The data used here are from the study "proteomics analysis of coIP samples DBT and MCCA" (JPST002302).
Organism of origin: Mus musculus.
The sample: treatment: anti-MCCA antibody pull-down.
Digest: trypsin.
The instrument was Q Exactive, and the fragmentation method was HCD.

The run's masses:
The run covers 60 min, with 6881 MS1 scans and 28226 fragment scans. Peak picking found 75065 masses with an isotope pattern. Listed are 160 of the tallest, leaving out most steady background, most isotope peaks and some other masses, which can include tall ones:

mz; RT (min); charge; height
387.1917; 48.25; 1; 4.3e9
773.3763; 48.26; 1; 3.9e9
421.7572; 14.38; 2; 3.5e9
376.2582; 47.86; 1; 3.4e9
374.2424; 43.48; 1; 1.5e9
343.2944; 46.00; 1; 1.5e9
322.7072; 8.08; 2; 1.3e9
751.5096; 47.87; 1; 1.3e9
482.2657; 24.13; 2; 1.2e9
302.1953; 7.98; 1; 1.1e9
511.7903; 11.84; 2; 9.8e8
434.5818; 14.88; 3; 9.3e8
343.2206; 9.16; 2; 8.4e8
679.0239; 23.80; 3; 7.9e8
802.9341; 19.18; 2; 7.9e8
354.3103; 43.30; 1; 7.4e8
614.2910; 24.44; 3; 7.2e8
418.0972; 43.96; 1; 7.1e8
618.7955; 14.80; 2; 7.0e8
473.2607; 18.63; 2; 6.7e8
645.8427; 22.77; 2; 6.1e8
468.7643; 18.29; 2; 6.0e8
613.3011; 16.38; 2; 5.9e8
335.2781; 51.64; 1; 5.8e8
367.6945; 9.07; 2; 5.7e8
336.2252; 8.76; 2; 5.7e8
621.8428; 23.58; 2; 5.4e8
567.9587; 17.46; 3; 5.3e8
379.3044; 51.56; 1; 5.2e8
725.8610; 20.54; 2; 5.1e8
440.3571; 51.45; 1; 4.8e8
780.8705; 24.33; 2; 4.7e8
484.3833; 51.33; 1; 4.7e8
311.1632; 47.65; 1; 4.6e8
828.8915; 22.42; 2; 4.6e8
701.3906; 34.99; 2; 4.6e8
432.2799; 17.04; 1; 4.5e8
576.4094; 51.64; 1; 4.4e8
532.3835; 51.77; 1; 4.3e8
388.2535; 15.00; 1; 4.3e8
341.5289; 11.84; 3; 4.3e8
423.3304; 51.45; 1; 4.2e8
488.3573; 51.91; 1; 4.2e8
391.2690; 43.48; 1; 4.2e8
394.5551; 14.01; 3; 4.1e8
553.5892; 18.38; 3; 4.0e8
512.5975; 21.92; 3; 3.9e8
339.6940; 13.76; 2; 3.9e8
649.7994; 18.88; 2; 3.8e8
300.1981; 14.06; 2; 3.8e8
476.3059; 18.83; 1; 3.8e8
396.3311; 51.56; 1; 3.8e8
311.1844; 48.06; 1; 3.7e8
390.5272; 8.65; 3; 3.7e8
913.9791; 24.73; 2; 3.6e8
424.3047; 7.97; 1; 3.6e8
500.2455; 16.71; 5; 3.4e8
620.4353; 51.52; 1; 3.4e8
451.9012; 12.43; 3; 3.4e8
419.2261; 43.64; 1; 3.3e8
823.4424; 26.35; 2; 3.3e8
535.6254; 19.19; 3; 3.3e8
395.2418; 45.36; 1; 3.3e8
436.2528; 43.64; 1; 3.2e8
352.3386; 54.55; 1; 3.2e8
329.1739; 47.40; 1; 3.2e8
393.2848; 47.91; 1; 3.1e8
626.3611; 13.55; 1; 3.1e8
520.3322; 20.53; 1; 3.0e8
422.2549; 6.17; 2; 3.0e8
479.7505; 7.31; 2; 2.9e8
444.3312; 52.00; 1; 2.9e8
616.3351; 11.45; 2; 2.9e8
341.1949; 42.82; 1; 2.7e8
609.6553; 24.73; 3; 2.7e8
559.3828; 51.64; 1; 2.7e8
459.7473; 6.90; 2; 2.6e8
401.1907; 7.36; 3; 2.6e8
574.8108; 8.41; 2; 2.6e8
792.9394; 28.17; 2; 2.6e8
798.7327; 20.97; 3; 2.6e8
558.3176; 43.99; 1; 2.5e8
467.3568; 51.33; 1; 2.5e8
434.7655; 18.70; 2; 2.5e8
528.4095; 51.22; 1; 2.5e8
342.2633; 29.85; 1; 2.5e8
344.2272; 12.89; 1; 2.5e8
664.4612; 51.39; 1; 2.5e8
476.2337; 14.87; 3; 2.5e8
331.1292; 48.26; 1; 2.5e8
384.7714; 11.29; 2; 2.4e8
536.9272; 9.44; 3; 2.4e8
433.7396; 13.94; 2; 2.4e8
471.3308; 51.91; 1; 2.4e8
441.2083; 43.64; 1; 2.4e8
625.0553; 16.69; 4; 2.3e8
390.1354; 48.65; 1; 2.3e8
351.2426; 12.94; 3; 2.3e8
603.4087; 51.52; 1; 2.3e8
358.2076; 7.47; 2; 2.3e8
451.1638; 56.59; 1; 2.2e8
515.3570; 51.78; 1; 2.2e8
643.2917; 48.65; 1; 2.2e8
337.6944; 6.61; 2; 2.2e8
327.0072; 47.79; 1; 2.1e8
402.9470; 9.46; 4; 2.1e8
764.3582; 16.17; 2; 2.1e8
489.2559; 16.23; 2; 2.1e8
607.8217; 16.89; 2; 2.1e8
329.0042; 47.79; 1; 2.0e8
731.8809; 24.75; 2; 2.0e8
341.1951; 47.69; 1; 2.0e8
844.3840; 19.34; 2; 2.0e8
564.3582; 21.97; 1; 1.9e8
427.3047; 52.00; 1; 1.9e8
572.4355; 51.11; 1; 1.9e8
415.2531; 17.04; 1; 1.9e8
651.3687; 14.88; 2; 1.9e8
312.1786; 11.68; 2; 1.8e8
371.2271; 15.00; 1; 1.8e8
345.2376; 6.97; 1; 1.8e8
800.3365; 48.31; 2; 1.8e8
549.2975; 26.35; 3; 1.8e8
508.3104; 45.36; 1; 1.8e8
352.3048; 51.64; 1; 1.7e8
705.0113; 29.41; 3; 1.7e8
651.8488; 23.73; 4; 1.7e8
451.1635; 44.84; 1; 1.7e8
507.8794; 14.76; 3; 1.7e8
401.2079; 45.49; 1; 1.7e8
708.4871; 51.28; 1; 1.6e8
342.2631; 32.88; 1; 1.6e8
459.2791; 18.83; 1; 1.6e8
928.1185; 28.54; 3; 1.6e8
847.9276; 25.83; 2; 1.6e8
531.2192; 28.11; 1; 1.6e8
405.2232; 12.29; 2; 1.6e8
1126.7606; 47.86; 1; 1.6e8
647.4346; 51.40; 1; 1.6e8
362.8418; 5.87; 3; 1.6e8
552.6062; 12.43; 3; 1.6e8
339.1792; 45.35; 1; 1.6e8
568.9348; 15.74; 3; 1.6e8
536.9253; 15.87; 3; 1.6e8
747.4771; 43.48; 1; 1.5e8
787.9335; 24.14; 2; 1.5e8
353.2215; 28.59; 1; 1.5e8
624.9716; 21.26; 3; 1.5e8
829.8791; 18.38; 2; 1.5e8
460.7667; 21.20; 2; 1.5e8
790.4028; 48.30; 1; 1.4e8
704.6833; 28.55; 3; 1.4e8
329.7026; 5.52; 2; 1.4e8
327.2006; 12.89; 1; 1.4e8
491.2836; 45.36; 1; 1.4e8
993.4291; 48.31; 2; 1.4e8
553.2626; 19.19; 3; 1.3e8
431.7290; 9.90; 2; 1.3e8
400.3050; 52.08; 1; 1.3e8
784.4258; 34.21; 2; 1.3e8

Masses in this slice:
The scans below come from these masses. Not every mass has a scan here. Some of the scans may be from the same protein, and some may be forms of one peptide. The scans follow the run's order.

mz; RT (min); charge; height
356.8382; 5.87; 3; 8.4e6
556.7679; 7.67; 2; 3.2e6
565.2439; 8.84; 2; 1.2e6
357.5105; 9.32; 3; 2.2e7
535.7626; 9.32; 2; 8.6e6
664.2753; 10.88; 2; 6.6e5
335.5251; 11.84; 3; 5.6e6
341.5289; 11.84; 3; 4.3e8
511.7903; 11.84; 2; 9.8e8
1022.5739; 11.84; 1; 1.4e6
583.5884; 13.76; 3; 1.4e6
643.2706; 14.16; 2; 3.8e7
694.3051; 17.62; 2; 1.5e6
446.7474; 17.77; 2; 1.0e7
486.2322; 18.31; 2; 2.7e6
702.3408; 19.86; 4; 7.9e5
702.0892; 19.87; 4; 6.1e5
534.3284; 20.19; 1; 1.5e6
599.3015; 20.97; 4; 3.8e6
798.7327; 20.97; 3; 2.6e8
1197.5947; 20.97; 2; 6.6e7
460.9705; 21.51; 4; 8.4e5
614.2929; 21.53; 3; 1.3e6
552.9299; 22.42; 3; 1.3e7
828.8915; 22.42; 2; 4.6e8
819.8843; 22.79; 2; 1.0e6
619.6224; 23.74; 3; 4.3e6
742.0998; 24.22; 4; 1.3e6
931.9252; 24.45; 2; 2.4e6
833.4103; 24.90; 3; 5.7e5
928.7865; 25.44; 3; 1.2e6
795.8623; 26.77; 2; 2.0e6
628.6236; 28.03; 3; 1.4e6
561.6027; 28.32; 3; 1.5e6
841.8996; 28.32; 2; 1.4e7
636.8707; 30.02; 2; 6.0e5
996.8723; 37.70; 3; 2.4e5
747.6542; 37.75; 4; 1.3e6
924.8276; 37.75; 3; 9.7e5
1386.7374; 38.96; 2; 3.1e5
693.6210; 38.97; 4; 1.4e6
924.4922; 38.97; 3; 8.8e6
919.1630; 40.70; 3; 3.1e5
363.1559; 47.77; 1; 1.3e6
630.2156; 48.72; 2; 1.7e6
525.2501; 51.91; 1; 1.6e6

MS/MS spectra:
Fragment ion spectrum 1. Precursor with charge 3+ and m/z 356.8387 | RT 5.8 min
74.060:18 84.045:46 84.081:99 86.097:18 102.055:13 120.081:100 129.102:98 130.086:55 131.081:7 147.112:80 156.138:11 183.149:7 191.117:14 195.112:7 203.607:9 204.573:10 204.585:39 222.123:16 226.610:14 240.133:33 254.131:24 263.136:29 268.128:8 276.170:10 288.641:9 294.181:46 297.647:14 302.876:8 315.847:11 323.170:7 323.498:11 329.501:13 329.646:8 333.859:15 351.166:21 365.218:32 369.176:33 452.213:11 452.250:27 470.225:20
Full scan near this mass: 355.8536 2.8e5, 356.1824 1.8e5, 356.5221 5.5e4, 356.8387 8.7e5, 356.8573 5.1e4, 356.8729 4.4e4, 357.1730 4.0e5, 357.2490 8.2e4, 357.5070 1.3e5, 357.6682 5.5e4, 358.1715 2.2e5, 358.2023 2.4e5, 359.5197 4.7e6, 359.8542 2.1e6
Possible identities:
- E[Dehydrated]KEM[Oxidation]TSAFK	65%
- EKE[Dehydrated]M[Oxidation]TSAFK	25%
- another sequence or form	10%
Peak identities under the best match:
147.112: y1
74.060: y1^2
294.181: y2
365.218: y3
452.250: y4
240.133: b2
369.176: b3
129.102: y1-18
130.086: y1-17
276.170: y2-18
222.123: b2-18
452.213: b4-64
84.045: a1
351.166: prec-17^3
84.081: imm(K-17)
102.055: imm(E)
120.081: imm(F)

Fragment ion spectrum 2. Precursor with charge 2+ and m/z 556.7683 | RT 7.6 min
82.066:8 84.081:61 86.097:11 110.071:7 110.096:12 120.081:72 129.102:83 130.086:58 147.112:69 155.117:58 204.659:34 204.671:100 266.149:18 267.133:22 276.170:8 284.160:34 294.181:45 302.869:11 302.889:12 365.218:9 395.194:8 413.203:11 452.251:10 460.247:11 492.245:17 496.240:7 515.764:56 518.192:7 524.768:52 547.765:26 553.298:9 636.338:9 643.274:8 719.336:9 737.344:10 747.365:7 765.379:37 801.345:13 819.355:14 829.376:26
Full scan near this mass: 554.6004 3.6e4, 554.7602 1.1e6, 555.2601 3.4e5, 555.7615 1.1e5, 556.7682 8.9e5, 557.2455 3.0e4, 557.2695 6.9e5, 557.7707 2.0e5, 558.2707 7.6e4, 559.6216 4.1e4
Possible identities:
- [Delta:H(2)C(2)]-EKEM[Oxidation]TSAFK	85%
- another sequence or form	15%
Peak identities:
147.112: y1
294.181: y2
365.218: y3
452.251: y4
553.298: y5
829.376: y7
284.160: b2
413.203: b3
819.355: b7
129.102: y1-18
130.086: y1-17
276.170: y2-18
636.338: y6-64
765.379: y7-64
266.149: b2-18
267.133: b2-17
395.194: b3-18
496.240: b4-64
643.274: b5-18
801.345: b7-18
524.768: prec-64^2
547.765: prec-18^2
84.081: imm(K-17)
120.081: imm(F)

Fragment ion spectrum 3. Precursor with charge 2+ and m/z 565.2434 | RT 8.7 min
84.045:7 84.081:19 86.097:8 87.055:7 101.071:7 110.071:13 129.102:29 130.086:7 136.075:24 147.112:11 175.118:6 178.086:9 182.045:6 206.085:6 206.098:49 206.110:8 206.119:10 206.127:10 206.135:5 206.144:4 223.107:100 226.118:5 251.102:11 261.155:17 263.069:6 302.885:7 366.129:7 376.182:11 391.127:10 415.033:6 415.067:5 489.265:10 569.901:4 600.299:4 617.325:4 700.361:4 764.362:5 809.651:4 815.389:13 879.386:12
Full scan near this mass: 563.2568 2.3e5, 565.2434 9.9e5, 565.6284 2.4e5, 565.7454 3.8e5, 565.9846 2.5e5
Possible identities:
- SYDM[Oxidation]QIDNK	99%
Peak identities:
147.112: y1
261.155: y2
376.182: y3
489.265: y4
617.325: y5
764.362: y6
879.386: y7
251.102: b2
366.129: b3
129.102: y1-18
130.086: y1-17
600.299: y5-17
700.361: y6-64
815.389: y7-64
223.107: a2
263.069: internal DM[Oxidation]
391.127: internal DM[Oxidation]Q
84.045: imm(Q-17)
84.081: imm(K-17)
86.097: imm(L/I)
87.055: imm(N)
101.071: imm(Q)
136.075: imm(Y)

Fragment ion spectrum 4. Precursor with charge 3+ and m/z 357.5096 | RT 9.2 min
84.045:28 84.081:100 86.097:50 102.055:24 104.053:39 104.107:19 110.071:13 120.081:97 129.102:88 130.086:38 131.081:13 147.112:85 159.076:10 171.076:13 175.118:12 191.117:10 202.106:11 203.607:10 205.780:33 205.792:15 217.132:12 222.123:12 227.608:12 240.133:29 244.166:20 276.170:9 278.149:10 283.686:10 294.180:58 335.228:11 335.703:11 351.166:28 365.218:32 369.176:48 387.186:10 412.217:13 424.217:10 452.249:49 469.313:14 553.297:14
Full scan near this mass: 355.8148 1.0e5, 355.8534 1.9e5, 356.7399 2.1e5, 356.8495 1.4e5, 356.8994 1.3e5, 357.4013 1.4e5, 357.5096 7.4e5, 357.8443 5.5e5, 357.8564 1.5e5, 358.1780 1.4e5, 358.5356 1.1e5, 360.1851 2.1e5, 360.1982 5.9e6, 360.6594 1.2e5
Relative to scan 2, the neutral mass is about 42.02 Da lighter. The peaks in common include scan 2's y1, y2, y3, y4 and y5.
Possible identities:
- EKEMTSAFK	99%
Peak identities:
147.112: y1
294.180: y2
365.218: y3
452.249: y4
553.297: y5
387.186: b3
129.102: y1-18
130.086: y1-17
276.170: y2-18
240.133: b2-18
369.176: b3-18
102.055: a1
131.081: internal SA-28
159.076: internal SA
84.045: imm(E-18)
84.081: imm(K-17)
104.053: imm(M)
120.081: imm(F)

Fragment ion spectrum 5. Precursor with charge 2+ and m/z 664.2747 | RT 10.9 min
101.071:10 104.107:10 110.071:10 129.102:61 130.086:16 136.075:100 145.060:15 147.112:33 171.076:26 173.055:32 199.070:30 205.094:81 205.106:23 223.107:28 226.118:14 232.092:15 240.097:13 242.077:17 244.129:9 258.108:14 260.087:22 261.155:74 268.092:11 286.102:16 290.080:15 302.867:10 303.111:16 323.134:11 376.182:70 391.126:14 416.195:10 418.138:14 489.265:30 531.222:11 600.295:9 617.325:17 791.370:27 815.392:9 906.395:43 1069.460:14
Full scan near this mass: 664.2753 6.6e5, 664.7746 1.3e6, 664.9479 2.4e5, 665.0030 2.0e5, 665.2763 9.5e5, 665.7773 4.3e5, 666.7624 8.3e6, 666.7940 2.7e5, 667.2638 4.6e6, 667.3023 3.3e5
Against scan 3, this peptide measures about 198.06 Da heavier. The peaks in common include that scan's y1, y2, y3, y4 and y5.
Possible identities:
- [Delta:H(2)C(2)]-DGSYDM[Oxidation]QIDNK	85%
- another sequence or form	15%
Peak identities:
147.112: y1
261.155: y2
376.182: y3
489.265: y4
617.325: y5
199.070: b2
286.102: b3
129.102: y1-18
130.086: y1-17
244.129: y2-17
600.295: y5-17
815.392: y7-64
268.092: b3-18
171.076: a2
258.108: a3
145.060: internal GS
391.126: internal DM[Oxidation]Q
101.071: imm(Q)
136.075: imm(Y)

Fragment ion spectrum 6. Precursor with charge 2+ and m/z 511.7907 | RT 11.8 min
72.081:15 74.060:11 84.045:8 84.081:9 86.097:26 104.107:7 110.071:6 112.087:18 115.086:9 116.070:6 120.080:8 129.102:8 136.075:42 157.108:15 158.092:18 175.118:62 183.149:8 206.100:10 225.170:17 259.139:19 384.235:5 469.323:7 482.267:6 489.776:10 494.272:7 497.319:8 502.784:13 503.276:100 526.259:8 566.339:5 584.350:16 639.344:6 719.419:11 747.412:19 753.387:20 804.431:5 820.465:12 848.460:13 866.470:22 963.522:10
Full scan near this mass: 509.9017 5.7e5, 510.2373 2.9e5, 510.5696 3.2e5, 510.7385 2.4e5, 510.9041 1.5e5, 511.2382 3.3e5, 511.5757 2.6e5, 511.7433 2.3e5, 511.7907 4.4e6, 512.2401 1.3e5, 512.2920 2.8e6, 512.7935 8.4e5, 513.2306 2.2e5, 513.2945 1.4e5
Possible identities:
- RLNISYTR	99%
Peak identities:
175.118: y1
526.259: y4
639.344: y5
753.387: y6
866.470: y7
384.235: b3
497.319: b4
584.350: b5
747.412: b6
848.460: b7
157.108: y1-18
158.092: y1-17
259.139: y2-17
566.339: b5-18
469.323: a4
719.419: a6
820.465: a7
502.784: prec-18^2
503.276: prec-17^2
74.060: imm(T)
86.097: imm(L/I)
112.087: imm(R-17)
136.075: imm(Y)

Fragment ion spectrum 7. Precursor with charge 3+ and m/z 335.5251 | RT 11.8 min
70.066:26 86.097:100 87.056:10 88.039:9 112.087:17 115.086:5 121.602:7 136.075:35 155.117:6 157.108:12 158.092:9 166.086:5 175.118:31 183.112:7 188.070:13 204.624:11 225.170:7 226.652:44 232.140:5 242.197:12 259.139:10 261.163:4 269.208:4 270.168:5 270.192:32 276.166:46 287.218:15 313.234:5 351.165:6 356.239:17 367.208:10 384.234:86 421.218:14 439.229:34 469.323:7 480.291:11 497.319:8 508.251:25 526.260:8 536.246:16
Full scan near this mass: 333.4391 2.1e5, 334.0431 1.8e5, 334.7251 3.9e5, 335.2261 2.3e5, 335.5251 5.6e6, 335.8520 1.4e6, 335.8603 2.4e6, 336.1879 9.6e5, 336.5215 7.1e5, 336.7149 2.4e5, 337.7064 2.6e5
Relative to scan 6, the neutral mass is about 18.01 Da lighter. Recurring here: scan 6's b3, b4 and y1. Moved by the same mass: that scan's y4 to 508.251.
Possible identities:
- RLNIS[Dehydrated]YTR	90%
Peak identities:
175.118: y1
276.166: y2
439.229: y3
508.251: y4
270.192: b2
384.234: b3
497.319: b4
157.108: y1-18
158.092: y1-17
259.139: y2-17
421.218: y3-18
367.208: b3-17
480.291: b4-17
242.197: a2
356.239: a3
469.323: a4
155.117: internal IS[Dehydrated]-28
183.112: internal IS[Dehydrated]
86.097: imm(L/I)
87.056: imm(N)
112.087: imm(R-17)
136.075: imm(Y)

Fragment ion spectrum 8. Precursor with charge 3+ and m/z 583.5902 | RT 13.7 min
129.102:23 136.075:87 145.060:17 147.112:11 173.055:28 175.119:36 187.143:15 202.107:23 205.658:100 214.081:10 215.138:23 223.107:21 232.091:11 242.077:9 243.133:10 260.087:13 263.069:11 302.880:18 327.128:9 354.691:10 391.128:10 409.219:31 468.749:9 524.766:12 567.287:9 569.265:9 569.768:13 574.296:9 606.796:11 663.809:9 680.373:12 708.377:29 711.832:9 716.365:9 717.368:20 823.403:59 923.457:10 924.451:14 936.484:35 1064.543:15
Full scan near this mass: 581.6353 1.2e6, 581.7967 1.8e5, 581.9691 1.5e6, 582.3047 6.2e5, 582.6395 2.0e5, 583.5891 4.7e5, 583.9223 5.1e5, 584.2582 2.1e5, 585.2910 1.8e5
Possible identities:
- DGSYDM[Oxidation]QIDNK[Carbamidomethyl]SFR	75%
- another sequence or form	25%
Peak identities:
175.119: y1
409.219: y3
708.377: y5
354.691: y5^2
823.403: y6
936.484: y7
468.749: y7^2
1064.543: y8
663.809: y10^2
173.055: b2
260.087: b3
242.077: b3-18
145.060: a2
232.091: a3
263.069: internal DM[Oxidation]
391.128: internal DM[Oxidation]Q
136.075: imm(Y)

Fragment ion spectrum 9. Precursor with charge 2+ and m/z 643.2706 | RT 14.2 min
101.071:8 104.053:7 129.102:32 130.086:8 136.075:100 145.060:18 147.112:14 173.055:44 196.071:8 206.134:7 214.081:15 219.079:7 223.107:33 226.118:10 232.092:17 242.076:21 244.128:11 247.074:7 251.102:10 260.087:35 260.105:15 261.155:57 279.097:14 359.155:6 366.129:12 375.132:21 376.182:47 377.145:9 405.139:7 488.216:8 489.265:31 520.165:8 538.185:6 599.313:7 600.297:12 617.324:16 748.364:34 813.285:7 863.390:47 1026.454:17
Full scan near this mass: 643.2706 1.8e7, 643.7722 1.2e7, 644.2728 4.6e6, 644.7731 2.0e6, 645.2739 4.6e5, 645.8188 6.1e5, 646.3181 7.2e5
Compared with scan 5, the neutral mass is about 42.01 Da lighter. Shared peaks include that scan's y1, y2, y3, y4 and y5.
Possible identities:
- DGSYDMQIDNK	99%
Peak identities:
147.112: y1
261.155: y2
376.182: y3
489.265: y4
617.324: y5
748.364: y6
863.390: y7
1026.454: y8
173.055: b2
260.087: b3
129.102: y1-18
130.086: y1-17
244.128: y2-17
359.155: y3-17
599.313: y5-18
600.297: y5-17
242.076: b3-18
405.139: b4-18
520.165: b5-18
145.060: a2
232.092: a3
219.079: internal DM-28
223.107: internal SY-28
247.074: internal DM
251.102: internal SY
260.105: internal MQ
279.097: internal YD
366.129: internal SYD
375.132: internal DMQ
488.216: internal DMQI
101.071: imm(Q)
104.053: imm(M)
136.075: imm(Y)

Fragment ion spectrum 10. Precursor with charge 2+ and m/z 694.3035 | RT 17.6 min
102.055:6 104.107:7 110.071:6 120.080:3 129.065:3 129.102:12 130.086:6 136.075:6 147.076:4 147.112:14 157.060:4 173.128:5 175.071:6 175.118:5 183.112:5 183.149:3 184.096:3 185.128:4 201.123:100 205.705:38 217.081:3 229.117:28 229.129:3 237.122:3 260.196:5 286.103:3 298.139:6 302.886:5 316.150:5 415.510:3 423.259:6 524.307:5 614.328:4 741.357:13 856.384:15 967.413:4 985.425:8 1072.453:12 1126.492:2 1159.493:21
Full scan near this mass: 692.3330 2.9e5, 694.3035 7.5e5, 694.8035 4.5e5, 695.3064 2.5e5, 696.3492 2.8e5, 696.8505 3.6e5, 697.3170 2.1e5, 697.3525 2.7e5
Possible identities:
- DLSSEDGC[Carbamidomethyl]TYLK	99%
Peak identities:
147.112: y1
260.196: y2
423.259: y3
524.307: y4
741.357: y6
856.384: y7
985.425: y8
1072.453: y9
1159.493: y10
229.117: b2
316.150: b3
129.102: y1-18
130.086: y1-17
967.413: y8-18
298.139: b3-18
201.123: a2
147.076: internal SS-28
157.060: internal SS-18
175.071: internal SS
217.081: internal SE
102.055: imm(E)
136.075: imm(Y)

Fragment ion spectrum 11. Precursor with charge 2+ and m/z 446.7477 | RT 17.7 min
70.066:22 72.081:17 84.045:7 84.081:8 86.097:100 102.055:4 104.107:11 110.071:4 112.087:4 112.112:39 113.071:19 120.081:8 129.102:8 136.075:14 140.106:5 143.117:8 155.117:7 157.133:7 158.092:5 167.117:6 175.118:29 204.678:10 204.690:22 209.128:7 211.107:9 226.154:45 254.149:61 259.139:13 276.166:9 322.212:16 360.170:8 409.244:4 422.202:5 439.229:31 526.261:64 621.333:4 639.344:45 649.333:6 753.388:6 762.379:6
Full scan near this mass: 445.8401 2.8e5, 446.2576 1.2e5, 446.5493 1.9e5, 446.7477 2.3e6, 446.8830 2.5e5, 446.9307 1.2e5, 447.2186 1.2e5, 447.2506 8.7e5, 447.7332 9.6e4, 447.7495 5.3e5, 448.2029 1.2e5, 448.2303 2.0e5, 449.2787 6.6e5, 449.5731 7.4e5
Relative to scan 6, this peptide measures about 130.09 Da lighter. Shared peaks include scan 6's y1, y4, y5 and y6. Shifted by that mass: scan 6's b3 to 254.149 (b2 here).
Possible identities:
- [Delta:H(2)C(2)]-LNISYTR	90%
Peak identities:
175.118: y1
276.166: y2
439.229: y3
526.261: y4
639.344: y5
753.388: y6
140.106: b1
254.149: b2
158.092: y1-17
259.139: y2-17
422.202: y3-17
621.333: y5-18
112.112: a1
226.154: a2
86.097: imm(L/I)
112.087: imm(R-17)
136.075: imm(Y)

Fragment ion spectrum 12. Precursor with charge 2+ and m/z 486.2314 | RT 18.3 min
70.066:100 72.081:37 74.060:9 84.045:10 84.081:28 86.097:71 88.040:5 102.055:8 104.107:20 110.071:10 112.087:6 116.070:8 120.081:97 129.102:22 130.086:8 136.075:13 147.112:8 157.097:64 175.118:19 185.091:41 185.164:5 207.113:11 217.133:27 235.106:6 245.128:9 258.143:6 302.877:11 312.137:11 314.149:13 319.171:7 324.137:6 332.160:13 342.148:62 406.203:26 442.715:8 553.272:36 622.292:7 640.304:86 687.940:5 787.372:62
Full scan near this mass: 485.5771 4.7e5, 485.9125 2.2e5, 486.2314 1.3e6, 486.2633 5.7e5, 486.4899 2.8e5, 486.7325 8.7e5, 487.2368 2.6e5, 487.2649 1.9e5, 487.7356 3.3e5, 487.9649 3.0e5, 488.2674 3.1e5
Possible identities:
- SPFSFSSGR	99%
Peak identities:
175.118: y1
319.171: y3
406.203: y4
553.272: y5
640.304: y6
787.372: y7
442.715: y8^2
185.091: b2
332.160: b3
622.292: y6-18
314.149: b3-18
157.097: a2
207.113: internal FS-28
217.133: internal PF-28
235.106: internal FS
245.128: internal PF
70.066: imm(P)
112.087: imm(R-17)
120.081: imm(F)

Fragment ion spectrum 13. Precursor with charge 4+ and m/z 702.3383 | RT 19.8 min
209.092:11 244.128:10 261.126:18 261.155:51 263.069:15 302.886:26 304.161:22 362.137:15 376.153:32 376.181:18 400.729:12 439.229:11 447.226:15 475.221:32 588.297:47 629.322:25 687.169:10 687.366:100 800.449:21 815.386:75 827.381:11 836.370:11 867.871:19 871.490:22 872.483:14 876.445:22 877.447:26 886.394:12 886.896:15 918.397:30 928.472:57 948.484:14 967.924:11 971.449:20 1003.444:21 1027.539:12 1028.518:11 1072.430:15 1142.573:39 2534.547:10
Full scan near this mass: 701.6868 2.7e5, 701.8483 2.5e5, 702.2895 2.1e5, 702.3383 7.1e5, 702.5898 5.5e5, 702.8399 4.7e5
Possible identities:
- SGKSDIVIAVTYNRDGSYDM[Oxidation]QIDNK with an M+1 precursor	90%
Peak identities:
261.155: y2
376.181: y3
867.871: y14^2
918.397: y15^2
967.924: y16^2
1003.444: y17^2
588.297: b6
687.366: b7
800.449: b8
400.729: b8^2
871.490: b9
244.128: y2-17
815.386: y7-64
886.394: y15-64^2
971.449: y17-64^2
263.069: internal DM[Oxidation]
886.896: y15-64^2 isotope

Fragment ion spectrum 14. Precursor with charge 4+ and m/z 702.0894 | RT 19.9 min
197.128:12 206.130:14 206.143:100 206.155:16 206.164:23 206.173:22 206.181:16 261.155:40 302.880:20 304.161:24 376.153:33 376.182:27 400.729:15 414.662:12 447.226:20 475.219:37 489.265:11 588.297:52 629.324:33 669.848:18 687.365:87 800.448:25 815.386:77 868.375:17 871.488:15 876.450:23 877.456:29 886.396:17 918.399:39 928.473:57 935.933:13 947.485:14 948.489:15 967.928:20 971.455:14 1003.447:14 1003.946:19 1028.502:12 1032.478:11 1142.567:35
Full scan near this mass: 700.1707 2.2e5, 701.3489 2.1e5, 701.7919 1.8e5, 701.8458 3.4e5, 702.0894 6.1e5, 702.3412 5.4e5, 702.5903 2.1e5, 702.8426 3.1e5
Relative to scan 3, this peptide measures about 1675.86 Da heavier. Recurring here: that scan's y2, y3 and y4.
Possible identities:
- SGKSDIVIAVTYNRDGSYDM[Oxidation]QIDNK	90%
Peak identities:
261.155: y2
376.182: y3
489.265: y4
918.399: y15^2
967.928: y16^2
1003.447: y17^2
588.297: b6
687.365: b7
800.448: b8
400.729: b8^2
871.488: b9
815.386: y7-64
886.396: y15-64^2
935.933: y16-64^2
1003.946: y17^2 isotope

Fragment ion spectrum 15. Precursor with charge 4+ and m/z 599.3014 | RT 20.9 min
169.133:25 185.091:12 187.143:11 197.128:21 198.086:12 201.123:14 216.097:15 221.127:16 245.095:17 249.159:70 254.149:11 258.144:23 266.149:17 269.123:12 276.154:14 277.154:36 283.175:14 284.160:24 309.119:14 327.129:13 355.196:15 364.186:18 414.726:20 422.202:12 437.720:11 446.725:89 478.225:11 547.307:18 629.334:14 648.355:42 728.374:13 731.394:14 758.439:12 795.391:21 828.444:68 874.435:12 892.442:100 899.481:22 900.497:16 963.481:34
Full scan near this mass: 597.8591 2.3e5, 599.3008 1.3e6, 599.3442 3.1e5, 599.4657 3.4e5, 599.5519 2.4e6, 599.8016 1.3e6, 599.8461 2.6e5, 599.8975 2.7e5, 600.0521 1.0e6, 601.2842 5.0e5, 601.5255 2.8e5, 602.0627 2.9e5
Possible identities:
- YLSPVSAEGAQGGTIAPM[Oxidation]TGTIEK	90%
Peak identities:
276.154: y2
547.307: y5
648.355: y6
795.391: y7
892.442: y8
446.725: y8^2
963.481: y9
874.435: y18^2
277.154: b2
364.186: b3
258.144: y2-18
731.394: y7-64
828.444: y8-64
414.726: y8-64^2
437.720: y8-18^2
899.481: y9-64
629.334: b6-18
249.159: a2
169.133: internal PV-28
185.091: internal SP
197.128: internal PV
198.086: internal GGT-18
201.123: internal LS
216.097: internal GGT
245.095: internal PM[Oxidation]
266.149: internal SPV-18
284.160: internal SPV
355.196: internal PVSA

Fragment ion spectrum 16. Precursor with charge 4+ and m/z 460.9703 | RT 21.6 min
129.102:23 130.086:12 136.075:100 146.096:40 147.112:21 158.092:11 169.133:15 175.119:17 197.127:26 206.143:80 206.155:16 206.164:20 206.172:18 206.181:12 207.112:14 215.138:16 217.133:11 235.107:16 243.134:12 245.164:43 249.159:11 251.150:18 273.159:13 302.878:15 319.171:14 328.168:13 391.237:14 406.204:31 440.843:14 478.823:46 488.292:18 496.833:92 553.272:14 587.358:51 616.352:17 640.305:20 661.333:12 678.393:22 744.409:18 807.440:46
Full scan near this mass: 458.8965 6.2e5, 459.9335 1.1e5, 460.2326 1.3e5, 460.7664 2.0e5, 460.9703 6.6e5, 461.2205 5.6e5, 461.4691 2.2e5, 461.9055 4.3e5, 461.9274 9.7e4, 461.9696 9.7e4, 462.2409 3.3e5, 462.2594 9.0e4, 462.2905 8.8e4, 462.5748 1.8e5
Compared with scan 12, the neutral mass is about 869.40 Da heavier. The peaks in common include scan 12's y1, y3, y4, y5 and y6.
Possible identities:
- LHTQDQFSPFSFSSGR	90%
Peak identities:
175.119: y1
319.171: y3
406.204: y4
553.272: y5
640.305: y6
251.150: b2
158.092: y1-17

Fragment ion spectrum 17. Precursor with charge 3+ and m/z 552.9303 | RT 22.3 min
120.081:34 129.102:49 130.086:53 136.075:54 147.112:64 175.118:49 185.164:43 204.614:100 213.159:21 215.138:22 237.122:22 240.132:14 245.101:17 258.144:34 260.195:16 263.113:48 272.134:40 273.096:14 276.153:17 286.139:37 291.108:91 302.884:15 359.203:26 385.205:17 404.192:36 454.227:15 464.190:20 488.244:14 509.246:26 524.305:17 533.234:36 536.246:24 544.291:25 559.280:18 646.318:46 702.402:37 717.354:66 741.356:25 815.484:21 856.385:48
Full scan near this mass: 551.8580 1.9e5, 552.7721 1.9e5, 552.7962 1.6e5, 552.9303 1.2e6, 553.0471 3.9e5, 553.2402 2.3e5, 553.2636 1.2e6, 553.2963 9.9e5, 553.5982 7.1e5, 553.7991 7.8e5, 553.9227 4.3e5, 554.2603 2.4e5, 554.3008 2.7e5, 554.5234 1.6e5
Against scan 10, the neutral mass is about 269.18 Da heavier. Shared peaks include scan 10's y1, y2, y4, y6 and y7.
Possible identities:
- VLGDLSSEDGC[Carbamidomethyl]TYLK	99%
Peak identities:
147.112: y1
260.195: y2
524.305: y4
741.356: y6
856.385: y7
213.159: b2
385.205: b4
129.102: y1-18
130.086: y1-17
185.164: a2
286.139: internal LGD
136.075: imm(Y)

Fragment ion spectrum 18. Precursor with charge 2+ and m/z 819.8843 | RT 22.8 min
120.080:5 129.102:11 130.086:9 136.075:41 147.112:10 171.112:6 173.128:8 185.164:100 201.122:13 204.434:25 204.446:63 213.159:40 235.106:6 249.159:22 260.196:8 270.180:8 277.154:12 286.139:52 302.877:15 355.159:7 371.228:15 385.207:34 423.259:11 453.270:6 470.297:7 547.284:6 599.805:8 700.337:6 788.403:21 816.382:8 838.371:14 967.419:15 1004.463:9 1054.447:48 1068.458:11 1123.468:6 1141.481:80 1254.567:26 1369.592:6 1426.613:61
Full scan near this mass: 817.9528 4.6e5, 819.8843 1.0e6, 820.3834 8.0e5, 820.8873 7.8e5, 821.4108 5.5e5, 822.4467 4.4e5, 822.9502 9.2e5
Against scan 17, this peptide measures about 18.02 Da lighter. The peaks in common include scan 17's b2, b4, y1 and y2. Shifted by that mass: that scan's y7 to 838.371.
Possible identities:
- VLGDLSSED[Dehydrated]GC[Carbamidomethyl]TYLK	70%
- VLGDLSSEDGC[Carbamidomethyl]T[Dehydrated]YLK	20%
- another sequence or form	10%
Peak identities under the best match:
147.112: y1
260.196: y2
423.259: y3
838.371: y7
967.419: y8
1054.447: y9
1141.481: y10
1254.567: y11
1369.592: y12
1426.613: y13
213.159: b2
270.180: b3
385.207: b4
129.102: y1-18
130.086: y1-17
1123.468: y10-18
185.164: a2
171.112: internal LG
173.128: internal LS-28
201.122: internal LS
249.159: internal YL-28
277.154: internal YL
286.139: internal LGD
136.075: imm(Y)

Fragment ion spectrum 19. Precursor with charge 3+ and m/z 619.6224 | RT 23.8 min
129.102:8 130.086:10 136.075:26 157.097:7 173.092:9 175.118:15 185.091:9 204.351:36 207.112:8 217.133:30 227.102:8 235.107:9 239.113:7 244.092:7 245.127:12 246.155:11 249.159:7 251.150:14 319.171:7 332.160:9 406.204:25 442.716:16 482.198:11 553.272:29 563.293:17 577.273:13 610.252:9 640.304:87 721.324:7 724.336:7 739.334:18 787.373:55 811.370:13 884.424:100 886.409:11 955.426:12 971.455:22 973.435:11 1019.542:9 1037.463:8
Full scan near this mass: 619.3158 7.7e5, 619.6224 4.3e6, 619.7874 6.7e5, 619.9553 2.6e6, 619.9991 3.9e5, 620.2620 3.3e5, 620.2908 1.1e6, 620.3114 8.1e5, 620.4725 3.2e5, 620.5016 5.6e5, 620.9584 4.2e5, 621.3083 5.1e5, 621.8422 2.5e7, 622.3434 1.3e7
Possible identities: no reliable match

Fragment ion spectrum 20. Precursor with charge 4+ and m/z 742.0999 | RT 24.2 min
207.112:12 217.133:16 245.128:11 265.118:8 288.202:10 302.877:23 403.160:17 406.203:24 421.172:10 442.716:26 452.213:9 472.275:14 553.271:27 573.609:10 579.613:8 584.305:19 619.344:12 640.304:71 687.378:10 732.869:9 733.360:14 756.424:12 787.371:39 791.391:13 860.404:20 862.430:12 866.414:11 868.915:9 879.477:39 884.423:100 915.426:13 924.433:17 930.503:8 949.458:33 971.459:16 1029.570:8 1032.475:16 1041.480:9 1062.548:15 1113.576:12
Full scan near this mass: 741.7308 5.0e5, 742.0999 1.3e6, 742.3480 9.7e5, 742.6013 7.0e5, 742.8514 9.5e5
Possible identities:
- EK[Carbamidomethyl]EM[Oxidation]TSAFKLHTQDQFSPFSFSSGR	15%
- EKEM[Oxidation]TSAFK[Carbamidomethyl]LHTQDQFSPFSFSSGR	15%
- EKEM[Oxidation]TSAFKLH[Carbamidomethyl]TQDQFSPFSFSSGR	5%
- another sequence or form	65%
Peak identities under the best match:
406.203: y4
553.271: y5
640.304: y6
787.371: y7
884.423: y8
442.716: y8^2
971.459: y9
860.404: b14^2
924.433: b15^2
1041.480: b17^2
866.414: y8-18
915.426: b15-18^2
1032.475: b17-18^2
217.133: internal PF-28
245.128: internal PF

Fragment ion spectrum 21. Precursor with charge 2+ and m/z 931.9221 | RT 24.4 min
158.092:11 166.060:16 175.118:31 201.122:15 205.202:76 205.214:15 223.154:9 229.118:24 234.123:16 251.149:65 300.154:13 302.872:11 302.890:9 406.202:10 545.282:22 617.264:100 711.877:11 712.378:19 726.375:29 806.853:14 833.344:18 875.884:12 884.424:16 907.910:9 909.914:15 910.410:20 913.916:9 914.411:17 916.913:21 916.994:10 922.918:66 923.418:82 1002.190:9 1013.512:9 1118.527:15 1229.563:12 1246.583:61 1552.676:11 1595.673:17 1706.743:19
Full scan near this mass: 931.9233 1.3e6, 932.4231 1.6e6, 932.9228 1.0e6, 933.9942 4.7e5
Possible identities:
- LHTQDQFSPFSFSSGR, carrying a sodium ion in place of a proton (+21.982 Da) at an undetermined site	40%
- another sequence or form	60%
Peak identities:
175.118: y1
406.202: y4
884.424: y8
1118.527: y10
1246.583: y11
806.853: y14^2
251.149: b2
617.264: b5
158.092: y1-17
1229.563: y11-17
1595.673: y14-17
223.154: a2
922.918: prec-18^2
923.418: prec-17^2

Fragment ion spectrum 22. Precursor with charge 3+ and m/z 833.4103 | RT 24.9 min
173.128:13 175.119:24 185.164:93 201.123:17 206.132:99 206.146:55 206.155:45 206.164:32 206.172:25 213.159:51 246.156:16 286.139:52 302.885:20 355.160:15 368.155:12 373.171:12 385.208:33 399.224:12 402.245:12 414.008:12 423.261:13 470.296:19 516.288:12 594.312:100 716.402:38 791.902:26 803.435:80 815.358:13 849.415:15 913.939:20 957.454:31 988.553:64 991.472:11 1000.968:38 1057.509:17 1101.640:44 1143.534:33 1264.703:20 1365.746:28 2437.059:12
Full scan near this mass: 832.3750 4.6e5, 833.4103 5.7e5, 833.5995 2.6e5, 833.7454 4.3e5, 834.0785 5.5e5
Relative to scan 17, this peptide measures about 841.44 Da heavier. Recurring here: that scan's b2 and b4. Moved by the same mass: scan 17's y1 to 988.553 (y9 here), y2 to 1101.640 (y10 here), y4 to 1365.746 (y12 here).
Possible identities:
- VLGDLSSEDGC[Carbamidomethyl]TYLK[Carbamidomethyl]SSINGVAR	90%
Peak identities:
175.119: y1
246.156: y2
402.245: y4
516.288: y5
716.402: y7
803.435: y8
988.553: y9
1101.640: y10
1264.703: y11
1365.746: y12
791.902: y14^2
849.415: y15^2
913.939: y16^2
957.454: y17^2
1000.968: y18^2
1057.509: y19^2
1143.534: y21^2
213.159: b2
385.208: b4
185.164: a2
173.128: internal LS-28
201.123: internal LS
286.139: internal LGD
373.171: internal GDLS
399.224: internal LGDL

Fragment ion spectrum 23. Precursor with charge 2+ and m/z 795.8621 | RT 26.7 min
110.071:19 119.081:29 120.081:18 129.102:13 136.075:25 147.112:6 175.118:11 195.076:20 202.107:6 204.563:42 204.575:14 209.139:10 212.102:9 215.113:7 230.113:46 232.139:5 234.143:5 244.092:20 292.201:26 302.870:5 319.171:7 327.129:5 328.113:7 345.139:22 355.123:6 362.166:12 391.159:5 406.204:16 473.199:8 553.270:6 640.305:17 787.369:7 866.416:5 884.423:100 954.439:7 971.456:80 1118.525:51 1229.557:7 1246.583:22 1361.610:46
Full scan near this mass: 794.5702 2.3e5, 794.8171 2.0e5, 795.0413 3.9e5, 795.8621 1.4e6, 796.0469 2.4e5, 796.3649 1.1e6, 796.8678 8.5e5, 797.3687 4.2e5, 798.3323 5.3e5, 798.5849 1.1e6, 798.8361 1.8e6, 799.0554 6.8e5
Compared with scan 16, this peptide measures about 250.14 Da lighter. The peaks in common include scan 16's y1, y3, y4, y5 and y6.
Possible identities:
- TQDQFSPFSFSSGR	99%
Peak identities:
175.118: y1
232.139: y2
319.171: y3
406.204: y4
553.270: y5
640.305: y6
787.369: y7
884.423: y8
971.456: y9
1118.525: y10
1246.583: y11
1361.610: y12
230.113: b2
345.139: b3
473.199: b4
215.113: y2-17
866.416: y8-18
1229.557: y11-17
212.102: b2-18
327.129: b3-18
328.113: b3-17
244.092: internal QD
391.159: internal DQF
120.081: imm(F)

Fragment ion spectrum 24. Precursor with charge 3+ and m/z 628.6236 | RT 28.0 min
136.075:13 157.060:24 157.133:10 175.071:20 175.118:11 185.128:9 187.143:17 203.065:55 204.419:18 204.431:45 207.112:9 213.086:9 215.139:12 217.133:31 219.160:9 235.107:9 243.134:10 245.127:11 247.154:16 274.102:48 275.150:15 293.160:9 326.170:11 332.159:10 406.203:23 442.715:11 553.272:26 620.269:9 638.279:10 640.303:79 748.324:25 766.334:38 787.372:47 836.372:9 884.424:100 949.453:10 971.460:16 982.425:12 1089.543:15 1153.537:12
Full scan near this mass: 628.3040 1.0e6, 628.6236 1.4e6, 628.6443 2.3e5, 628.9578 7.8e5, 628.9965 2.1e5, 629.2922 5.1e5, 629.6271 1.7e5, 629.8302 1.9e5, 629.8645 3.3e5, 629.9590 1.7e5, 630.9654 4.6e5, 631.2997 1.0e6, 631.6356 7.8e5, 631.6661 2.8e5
Relative to scan 16, this peptide measures about 43.00 Da heavier. Shared peaks include that scan's y1, y4, y5 and y6.
Possible identities:
- [Carbamyl]-LHTQDQFSPFSFSSGR	85%
- another sequence or form	15%
Peak identities:
175.118: y1
406.203: y4
553.272: y5
640.303: y6
787.372: y7
884.424: y8
442.715: y8^2
971.460: y9
157.060: internal SS-18
175.071: internal SS
207.112: internal FS-28
217.133: internal PF-28
235.107: internal FS
245.127: internal PF
332.159: internal FSP

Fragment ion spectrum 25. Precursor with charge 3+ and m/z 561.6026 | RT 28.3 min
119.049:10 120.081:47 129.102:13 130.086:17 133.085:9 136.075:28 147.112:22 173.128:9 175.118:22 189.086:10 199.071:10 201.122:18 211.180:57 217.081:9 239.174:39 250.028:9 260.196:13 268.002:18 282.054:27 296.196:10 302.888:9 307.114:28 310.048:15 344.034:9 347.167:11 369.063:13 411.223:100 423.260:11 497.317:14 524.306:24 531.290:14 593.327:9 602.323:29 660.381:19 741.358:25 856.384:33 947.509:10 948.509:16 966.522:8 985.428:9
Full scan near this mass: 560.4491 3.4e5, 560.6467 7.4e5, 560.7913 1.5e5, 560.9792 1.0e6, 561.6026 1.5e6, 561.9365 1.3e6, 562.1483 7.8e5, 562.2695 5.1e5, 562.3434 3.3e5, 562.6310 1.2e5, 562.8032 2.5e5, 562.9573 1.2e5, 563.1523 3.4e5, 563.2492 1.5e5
Against scan 17, the neutral mass is about 26.02 Da heavier. The peaks in common include scan 17's y1, y2, y6 and y7. Shifted by that mass: scan 17's b2 to 239.174, b4 to 411.223.
Possible identities:
- [Delta:H(2)C(2)]-VLGDLSSEDGC[Carbamidomethyl]TYLK	85%
- another sequence or form	15%
Peak identities:
147.112: y1
260.196: y2
423.260: y3
741.358: y6
856.384: y7
985.428: y8
239.174: b2
296.196: b3
411.223: b4
524.306: b5
129.102: y1-18
130.086: y1-17
593.327: b6-18
211.180: a2
173.128: internal LS-28
189.086: internal SE-28
199.071: internal SE-18
201.122: internal LS
217.081: internal SE
136.075: imm(Y)

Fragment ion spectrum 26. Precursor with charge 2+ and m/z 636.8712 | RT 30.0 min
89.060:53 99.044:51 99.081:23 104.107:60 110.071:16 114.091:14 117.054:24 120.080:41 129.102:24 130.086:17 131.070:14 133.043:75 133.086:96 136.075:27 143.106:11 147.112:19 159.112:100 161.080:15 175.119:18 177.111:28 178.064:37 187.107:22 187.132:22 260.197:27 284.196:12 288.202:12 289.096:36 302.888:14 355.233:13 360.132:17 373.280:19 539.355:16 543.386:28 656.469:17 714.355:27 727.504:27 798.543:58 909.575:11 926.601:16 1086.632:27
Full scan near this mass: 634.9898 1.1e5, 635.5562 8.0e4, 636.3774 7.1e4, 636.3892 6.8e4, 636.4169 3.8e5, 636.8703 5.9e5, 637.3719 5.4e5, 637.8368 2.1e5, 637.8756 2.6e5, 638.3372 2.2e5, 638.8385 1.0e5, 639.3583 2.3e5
Possible identities:
- SVC[Carbamidomethyl]QAALGLILK	99%
Peak identities:
147.112: y1
260.197: y2
373.280: y3
543.386: y5
656.469: y6
727.504: y7
798.543: y8
926.601: y9
1086.632: y10
187.107: b2
129.102: y1-18
130.086: y1-17
909.575: y9-17
159.112: a2
284.196: internal LGL
355.233: internal ALGL
360.132: internal C[Carbamidomethyl]QA
133.043: imm(C(cam))

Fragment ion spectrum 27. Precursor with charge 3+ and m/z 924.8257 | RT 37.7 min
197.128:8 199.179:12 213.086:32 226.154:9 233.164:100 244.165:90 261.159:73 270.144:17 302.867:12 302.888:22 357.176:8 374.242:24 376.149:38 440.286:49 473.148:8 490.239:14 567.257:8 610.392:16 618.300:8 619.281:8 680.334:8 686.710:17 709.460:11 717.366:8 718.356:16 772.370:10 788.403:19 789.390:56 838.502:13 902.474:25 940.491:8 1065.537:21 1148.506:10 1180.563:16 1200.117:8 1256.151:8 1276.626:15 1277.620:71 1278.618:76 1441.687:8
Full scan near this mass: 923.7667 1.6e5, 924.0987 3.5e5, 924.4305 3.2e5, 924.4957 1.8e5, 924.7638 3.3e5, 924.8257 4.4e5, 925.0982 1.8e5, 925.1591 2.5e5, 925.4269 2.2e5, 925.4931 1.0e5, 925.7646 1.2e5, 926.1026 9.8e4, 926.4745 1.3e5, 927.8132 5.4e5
Possible identities:
- FILLDNTVHLFSM[Oxidation]EGSIEVGIPVPK with an M+1 precursor	80%
- FILLDN[Deamidated]TVHLFSM[Oxidation]EGSIEVGIPVPK	10%
- another sequence or form	10%
Peak identities under the best match:
244.165: y2
440.286: y4
610.392: y6
709.460: y7
838.502: y8
1256.151: y23^2
261.159: b2
374.242: b3
226.154: y2-18
233.164: a2

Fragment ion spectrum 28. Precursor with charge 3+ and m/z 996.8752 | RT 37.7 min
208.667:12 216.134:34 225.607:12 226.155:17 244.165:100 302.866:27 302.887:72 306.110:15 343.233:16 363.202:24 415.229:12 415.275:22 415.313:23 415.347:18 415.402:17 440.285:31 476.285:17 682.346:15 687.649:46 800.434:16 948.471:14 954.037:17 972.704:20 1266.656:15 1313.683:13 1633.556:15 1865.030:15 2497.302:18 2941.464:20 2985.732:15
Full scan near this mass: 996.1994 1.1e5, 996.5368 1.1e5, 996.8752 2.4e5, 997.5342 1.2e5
Possible identities:
- SKFILLDNTVHLFSM[Oxidation]EGSIEVGIPVPK with an M+2 precursor	60%
- another sequence or form	40%
Peak identities:
244.165: y2
343.233: y3
440.285: y4
216.134: b2
363.202: b3
476.285: b4
226.155: y2-18
1313.683: b24-18^2

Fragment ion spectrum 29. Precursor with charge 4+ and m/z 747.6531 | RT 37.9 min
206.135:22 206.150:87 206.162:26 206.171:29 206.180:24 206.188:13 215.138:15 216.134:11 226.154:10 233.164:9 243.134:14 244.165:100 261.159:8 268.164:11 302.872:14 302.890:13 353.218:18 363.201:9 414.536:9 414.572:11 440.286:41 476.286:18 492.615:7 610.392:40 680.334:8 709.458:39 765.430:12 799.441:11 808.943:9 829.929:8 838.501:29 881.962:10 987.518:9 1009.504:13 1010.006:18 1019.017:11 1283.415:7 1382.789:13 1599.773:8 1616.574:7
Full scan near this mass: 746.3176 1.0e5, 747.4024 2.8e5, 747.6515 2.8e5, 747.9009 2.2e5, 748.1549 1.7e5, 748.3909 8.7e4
Possible identities:
- SKFILLDNTVHLFSM[Oxidation]EGSIEVGIPVPK with an M+1 precursor	60%
- SKFILLDN[Deamidated]TVHLFSM[Oxidation]EGSIEVGIPVPK	25%
- another sequence or form	15%
Peak identities under the best match:
244.165: y2
440.286: y4
610.392: y6
709.458: y7
838.501: y8
216.134: b2
363.201: b3
476.286: b4
881.962: b15^2
226.154: y2-18
799.441: b14-18^2
1009.504: b18-18^2
215.138: internal IE-28
233.164: internal FI-28
243.134: internal IE
261.159: internal FI
268.164: internal GIP
1010.006: b18-18^2 isotope

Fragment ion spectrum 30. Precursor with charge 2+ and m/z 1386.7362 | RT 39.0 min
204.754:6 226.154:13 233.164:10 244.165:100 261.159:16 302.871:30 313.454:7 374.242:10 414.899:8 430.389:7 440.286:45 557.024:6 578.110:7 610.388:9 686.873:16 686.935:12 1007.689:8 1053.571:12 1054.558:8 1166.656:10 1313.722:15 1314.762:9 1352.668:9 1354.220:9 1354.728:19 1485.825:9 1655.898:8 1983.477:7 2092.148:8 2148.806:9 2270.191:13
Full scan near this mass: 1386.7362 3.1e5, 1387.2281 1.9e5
Possible identities:
- FILLDNTVHLFSM[Oxidation]EGSIEVGIPVPK with an M+1 precursor	90%
Peak identities:
244.165: y2
440.286: y4
610.388: y6
261.159: b2
374.242: b3
1053.571: b9
1166.656: b10
1313.722: b11
226.154: y2-18
233.164: a2

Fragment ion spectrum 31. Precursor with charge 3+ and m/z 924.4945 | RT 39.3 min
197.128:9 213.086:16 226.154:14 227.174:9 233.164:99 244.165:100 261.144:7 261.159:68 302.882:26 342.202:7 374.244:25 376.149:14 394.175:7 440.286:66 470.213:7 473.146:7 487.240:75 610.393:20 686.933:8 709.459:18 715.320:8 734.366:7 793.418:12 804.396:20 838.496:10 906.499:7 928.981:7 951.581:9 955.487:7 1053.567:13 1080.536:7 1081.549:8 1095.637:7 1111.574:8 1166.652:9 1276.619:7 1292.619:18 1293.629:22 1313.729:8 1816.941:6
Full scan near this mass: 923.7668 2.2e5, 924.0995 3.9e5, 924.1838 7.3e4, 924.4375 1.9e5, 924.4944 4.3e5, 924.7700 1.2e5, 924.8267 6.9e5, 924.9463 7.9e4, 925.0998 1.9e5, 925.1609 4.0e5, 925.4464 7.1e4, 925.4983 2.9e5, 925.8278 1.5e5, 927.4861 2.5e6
Possible identities:
- FILLDNTVHLFSM[Oxidation]EGSIEVGIPVPK	99%
Peak identities:
244.165: y2
440.286: y4
610.393: y6
709.459: y7
838.496: y8
951.581: y9
1095.637: y11
261.159: b2
374.244: b3
1053.567: b9
1166.652: b10
1313.729: b11
1081.549: b19^2
226.154: y2-18
233.164: a2
197.128: internal PV
227.174: internal IL
342.202: internal LLD

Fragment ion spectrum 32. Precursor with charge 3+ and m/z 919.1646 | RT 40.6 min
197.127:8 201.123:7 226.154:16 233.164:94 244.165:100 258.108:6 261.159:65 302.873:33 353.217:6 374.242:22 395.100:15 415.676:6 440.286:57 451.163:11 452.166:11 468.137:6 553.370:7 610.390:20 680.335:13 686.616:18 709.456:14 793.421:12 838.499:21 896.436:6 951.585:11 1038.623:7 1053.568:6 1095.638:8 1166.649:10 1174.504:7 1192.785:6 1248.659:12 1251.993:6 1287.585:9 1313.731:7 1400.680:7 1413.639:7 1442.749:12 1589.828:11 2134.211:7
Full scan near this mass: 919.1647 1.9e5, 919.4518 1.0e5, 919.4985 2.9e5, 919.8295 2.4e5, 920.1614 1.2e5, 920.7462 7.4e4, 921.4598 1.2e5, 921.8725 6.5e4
Against scan 31, the neutral mass is about 15.99 Da lighter. Shared peaks include scan 31's b11, y2, y4, y6, y7, y8, y9 and y11.
Possible identities:
- FILLDNTVHLFSMEGSIEVGIPVPK	99%
Peak identities:
244.165: y2
440.286: y4
553.370: y5
610.390: y6
709.456: y7
838.499: y8
951.585: y9
1038.623: y10
1095.638: y11
1442.749: y14
1589.828: y15
261.159: b2
374.242: b3
1053.568: b9
1166.649: b10
1313.731: b11
226.154: y2-18
233.164: a2
197.127: internal PV
201.123: internal TV

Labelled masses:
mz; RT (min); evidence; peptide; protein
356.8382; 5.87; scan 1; E[Dehydrated]KEM[Oxidation]TSAFK (site uncertain); Mccc1
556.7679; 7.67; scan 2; [Delta:H(2)C(2)]-EKEM[Oxidation]TSAFK; Mccc1
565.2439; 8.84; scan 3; SYDM[Oxidation]QIDNK; Mccc1
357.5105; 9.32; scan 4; EKEMTSAFK; Mccc1
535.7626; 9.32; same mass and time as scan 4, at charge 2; EKEMTSAFK; Mccc1
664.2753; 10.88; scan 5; [Delta:H(2)C(2)]-DGSYDM[Oxidation]QIDNK; Mccc1
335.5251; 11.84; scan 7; RLNIS[Dehydrated]YTR; Mccc1
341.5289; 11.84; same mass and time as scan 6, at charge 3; RLNISYTR; Mccc1
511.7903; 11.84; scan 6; RLNISYTR; Mccc1
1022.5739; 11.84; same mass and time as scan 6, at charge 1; RLNISYTR; Mccc1
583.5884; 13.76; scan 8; DGSYDM[Oxidation]QIDNK[Carbamidomethyl]SFR (uncertain); Mccc1, if the peptide is right
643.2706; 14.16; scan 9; DGSYDMQIDNK; Mccc1
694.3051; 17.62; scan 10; DLSSEDGC[Carbamidomethyl]TYLK; Mccc1
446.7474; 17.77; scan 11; [Delta:H(2)C(2)]-LNISYTR; Mccc1
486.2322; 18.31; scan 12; SPFSFSSGR; Mccc1
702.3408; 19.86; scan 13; SGKSDIVIAVTYNRDGSYDM[Oxidation]QIDNK with an M+1 precursor; Mccc1
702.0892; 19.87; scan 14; SGKSDIVIAVTYNRDGSYDM[Oxidation]QIDNK; Mccc1
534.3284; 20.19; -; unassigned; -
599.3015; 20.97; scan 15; YLSPVSAEGAQGGTIAPM[Oxidation]TGTIEK; Mccc1
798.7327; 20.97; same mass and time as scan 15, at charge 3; YLSPVSAEGAQGGTIAPM[Oxidation]TGTIEK; Mccc1
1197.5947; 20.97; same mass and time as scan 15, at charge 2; YLSPVSAEGAQGGTIAPM[Oxidation]TGTIEK; Mccc1
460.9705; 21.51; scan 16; LHTQDQFSPFSFSSGR; Mccc1
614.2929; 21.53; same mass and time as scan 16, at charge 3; LHTQDQFSPFSFSSGR; Mccc1
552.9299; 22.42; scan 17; VLGDLSSEDGC[Carbamidomethyl]TYLK; Mccc1
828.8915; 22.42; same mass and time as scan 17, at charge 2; VLGDLSSEDGC[Carbamidomethyl]TYLK; Mccc1
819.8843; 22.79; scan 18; VLGDLSSED[Dehydrated]GC[Carbamidomethyl]TYLK (site uncertain); Mccc1
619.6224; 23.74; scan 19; unassigned; -
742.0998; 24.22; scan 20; EK[Carbamidomethyl]EM[Oxidation]TSAFKLHTQDQFSPFSFSSGR (only a guess); Mccc1, if the peptide is right
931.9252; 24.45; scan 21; LHTQDQFSPFSFSSGR, carrying a sodium ion in place of a proton (+21.982 Da) at an undetermined site (only a guess); Mccc1, if the peptide is right
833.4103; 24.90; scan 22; VLGDLSSEDGC[Carbamidomethyl]TYLK[Carbamidomethyl]SSINGVAR; Mccc1
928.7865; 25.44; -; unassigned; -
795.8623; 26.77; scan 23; TQDQFSPFSFSSGR; Mccc1
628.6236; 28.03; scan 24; [Carbamyl]-LHTQDQFSPFSFSSGR; Mccc1
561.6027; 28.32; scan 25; [Delta:H(2)C(2)]-VLGDLSSEDGC[Carbamidomethyl]TYLK; Mccc1
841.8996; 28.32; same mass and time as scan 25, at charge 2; [Delta:H(2)C(2)]-VLGDLSSEDGC[Carbamidomethyl]TYLK; Mccc1
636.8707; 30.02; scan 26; SVC[Carbamidomethyl]QAALGLILK; Mccc1
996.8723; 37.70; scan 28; SKFILLDNTVHLFSM[Oxidation]EGSIEVGIPVPK with an M+2 precursor (uncertain); Mccc1, if the peptide is right
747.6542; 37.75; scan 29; SKFILLDNTVHLFSM[Oxidation]EGSIEVGIPVPK with an M+1 precursor (uncertain); Mccc1
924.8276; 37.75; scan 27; FILLDNTVHLFSM[Oxidation]EGSIEVGIPVPK with an M+1 precursor (uncertain); Mccc1
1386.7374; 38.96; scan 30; FILLDNTVHLFSM[Oxidation]EGSIEVGIPVPK with an M+1 precursor; Mccc1
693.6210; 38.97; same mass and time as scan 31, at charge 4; FILLDNTVHLFSM[Oxidation]EGSIEVGIPVPK; Mccc1
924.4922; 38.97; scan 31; FILLDNTVHLFSM[Oxidation]EGSIEVGIPVPK; Mccc1
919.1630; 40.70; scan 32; FILLDNTVHLFSMEGSIEVGIPVPK; Mccc1
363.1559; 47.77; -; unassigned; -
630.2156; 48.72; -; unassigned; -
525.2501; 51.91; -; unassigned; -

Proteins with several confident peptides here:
- Scans 1, 2, 3, 4, 5, 6, 7, 9, 10, 11, 12, 13, 14, 15, 16, 17, 18, 22, 23, 24, 25, 26, 27, 29, 30, 31 and 32: 16 peptides of Methylcrotonoyl-CoA carboxylase subunit alpha, mitochondrial (Mccc1, Q99MR8). These scans cover residues 503-547, 553-577, 581-603 and 605-655 of its 717 residues. Scans 8, 20, 21 and 28 may belong here too.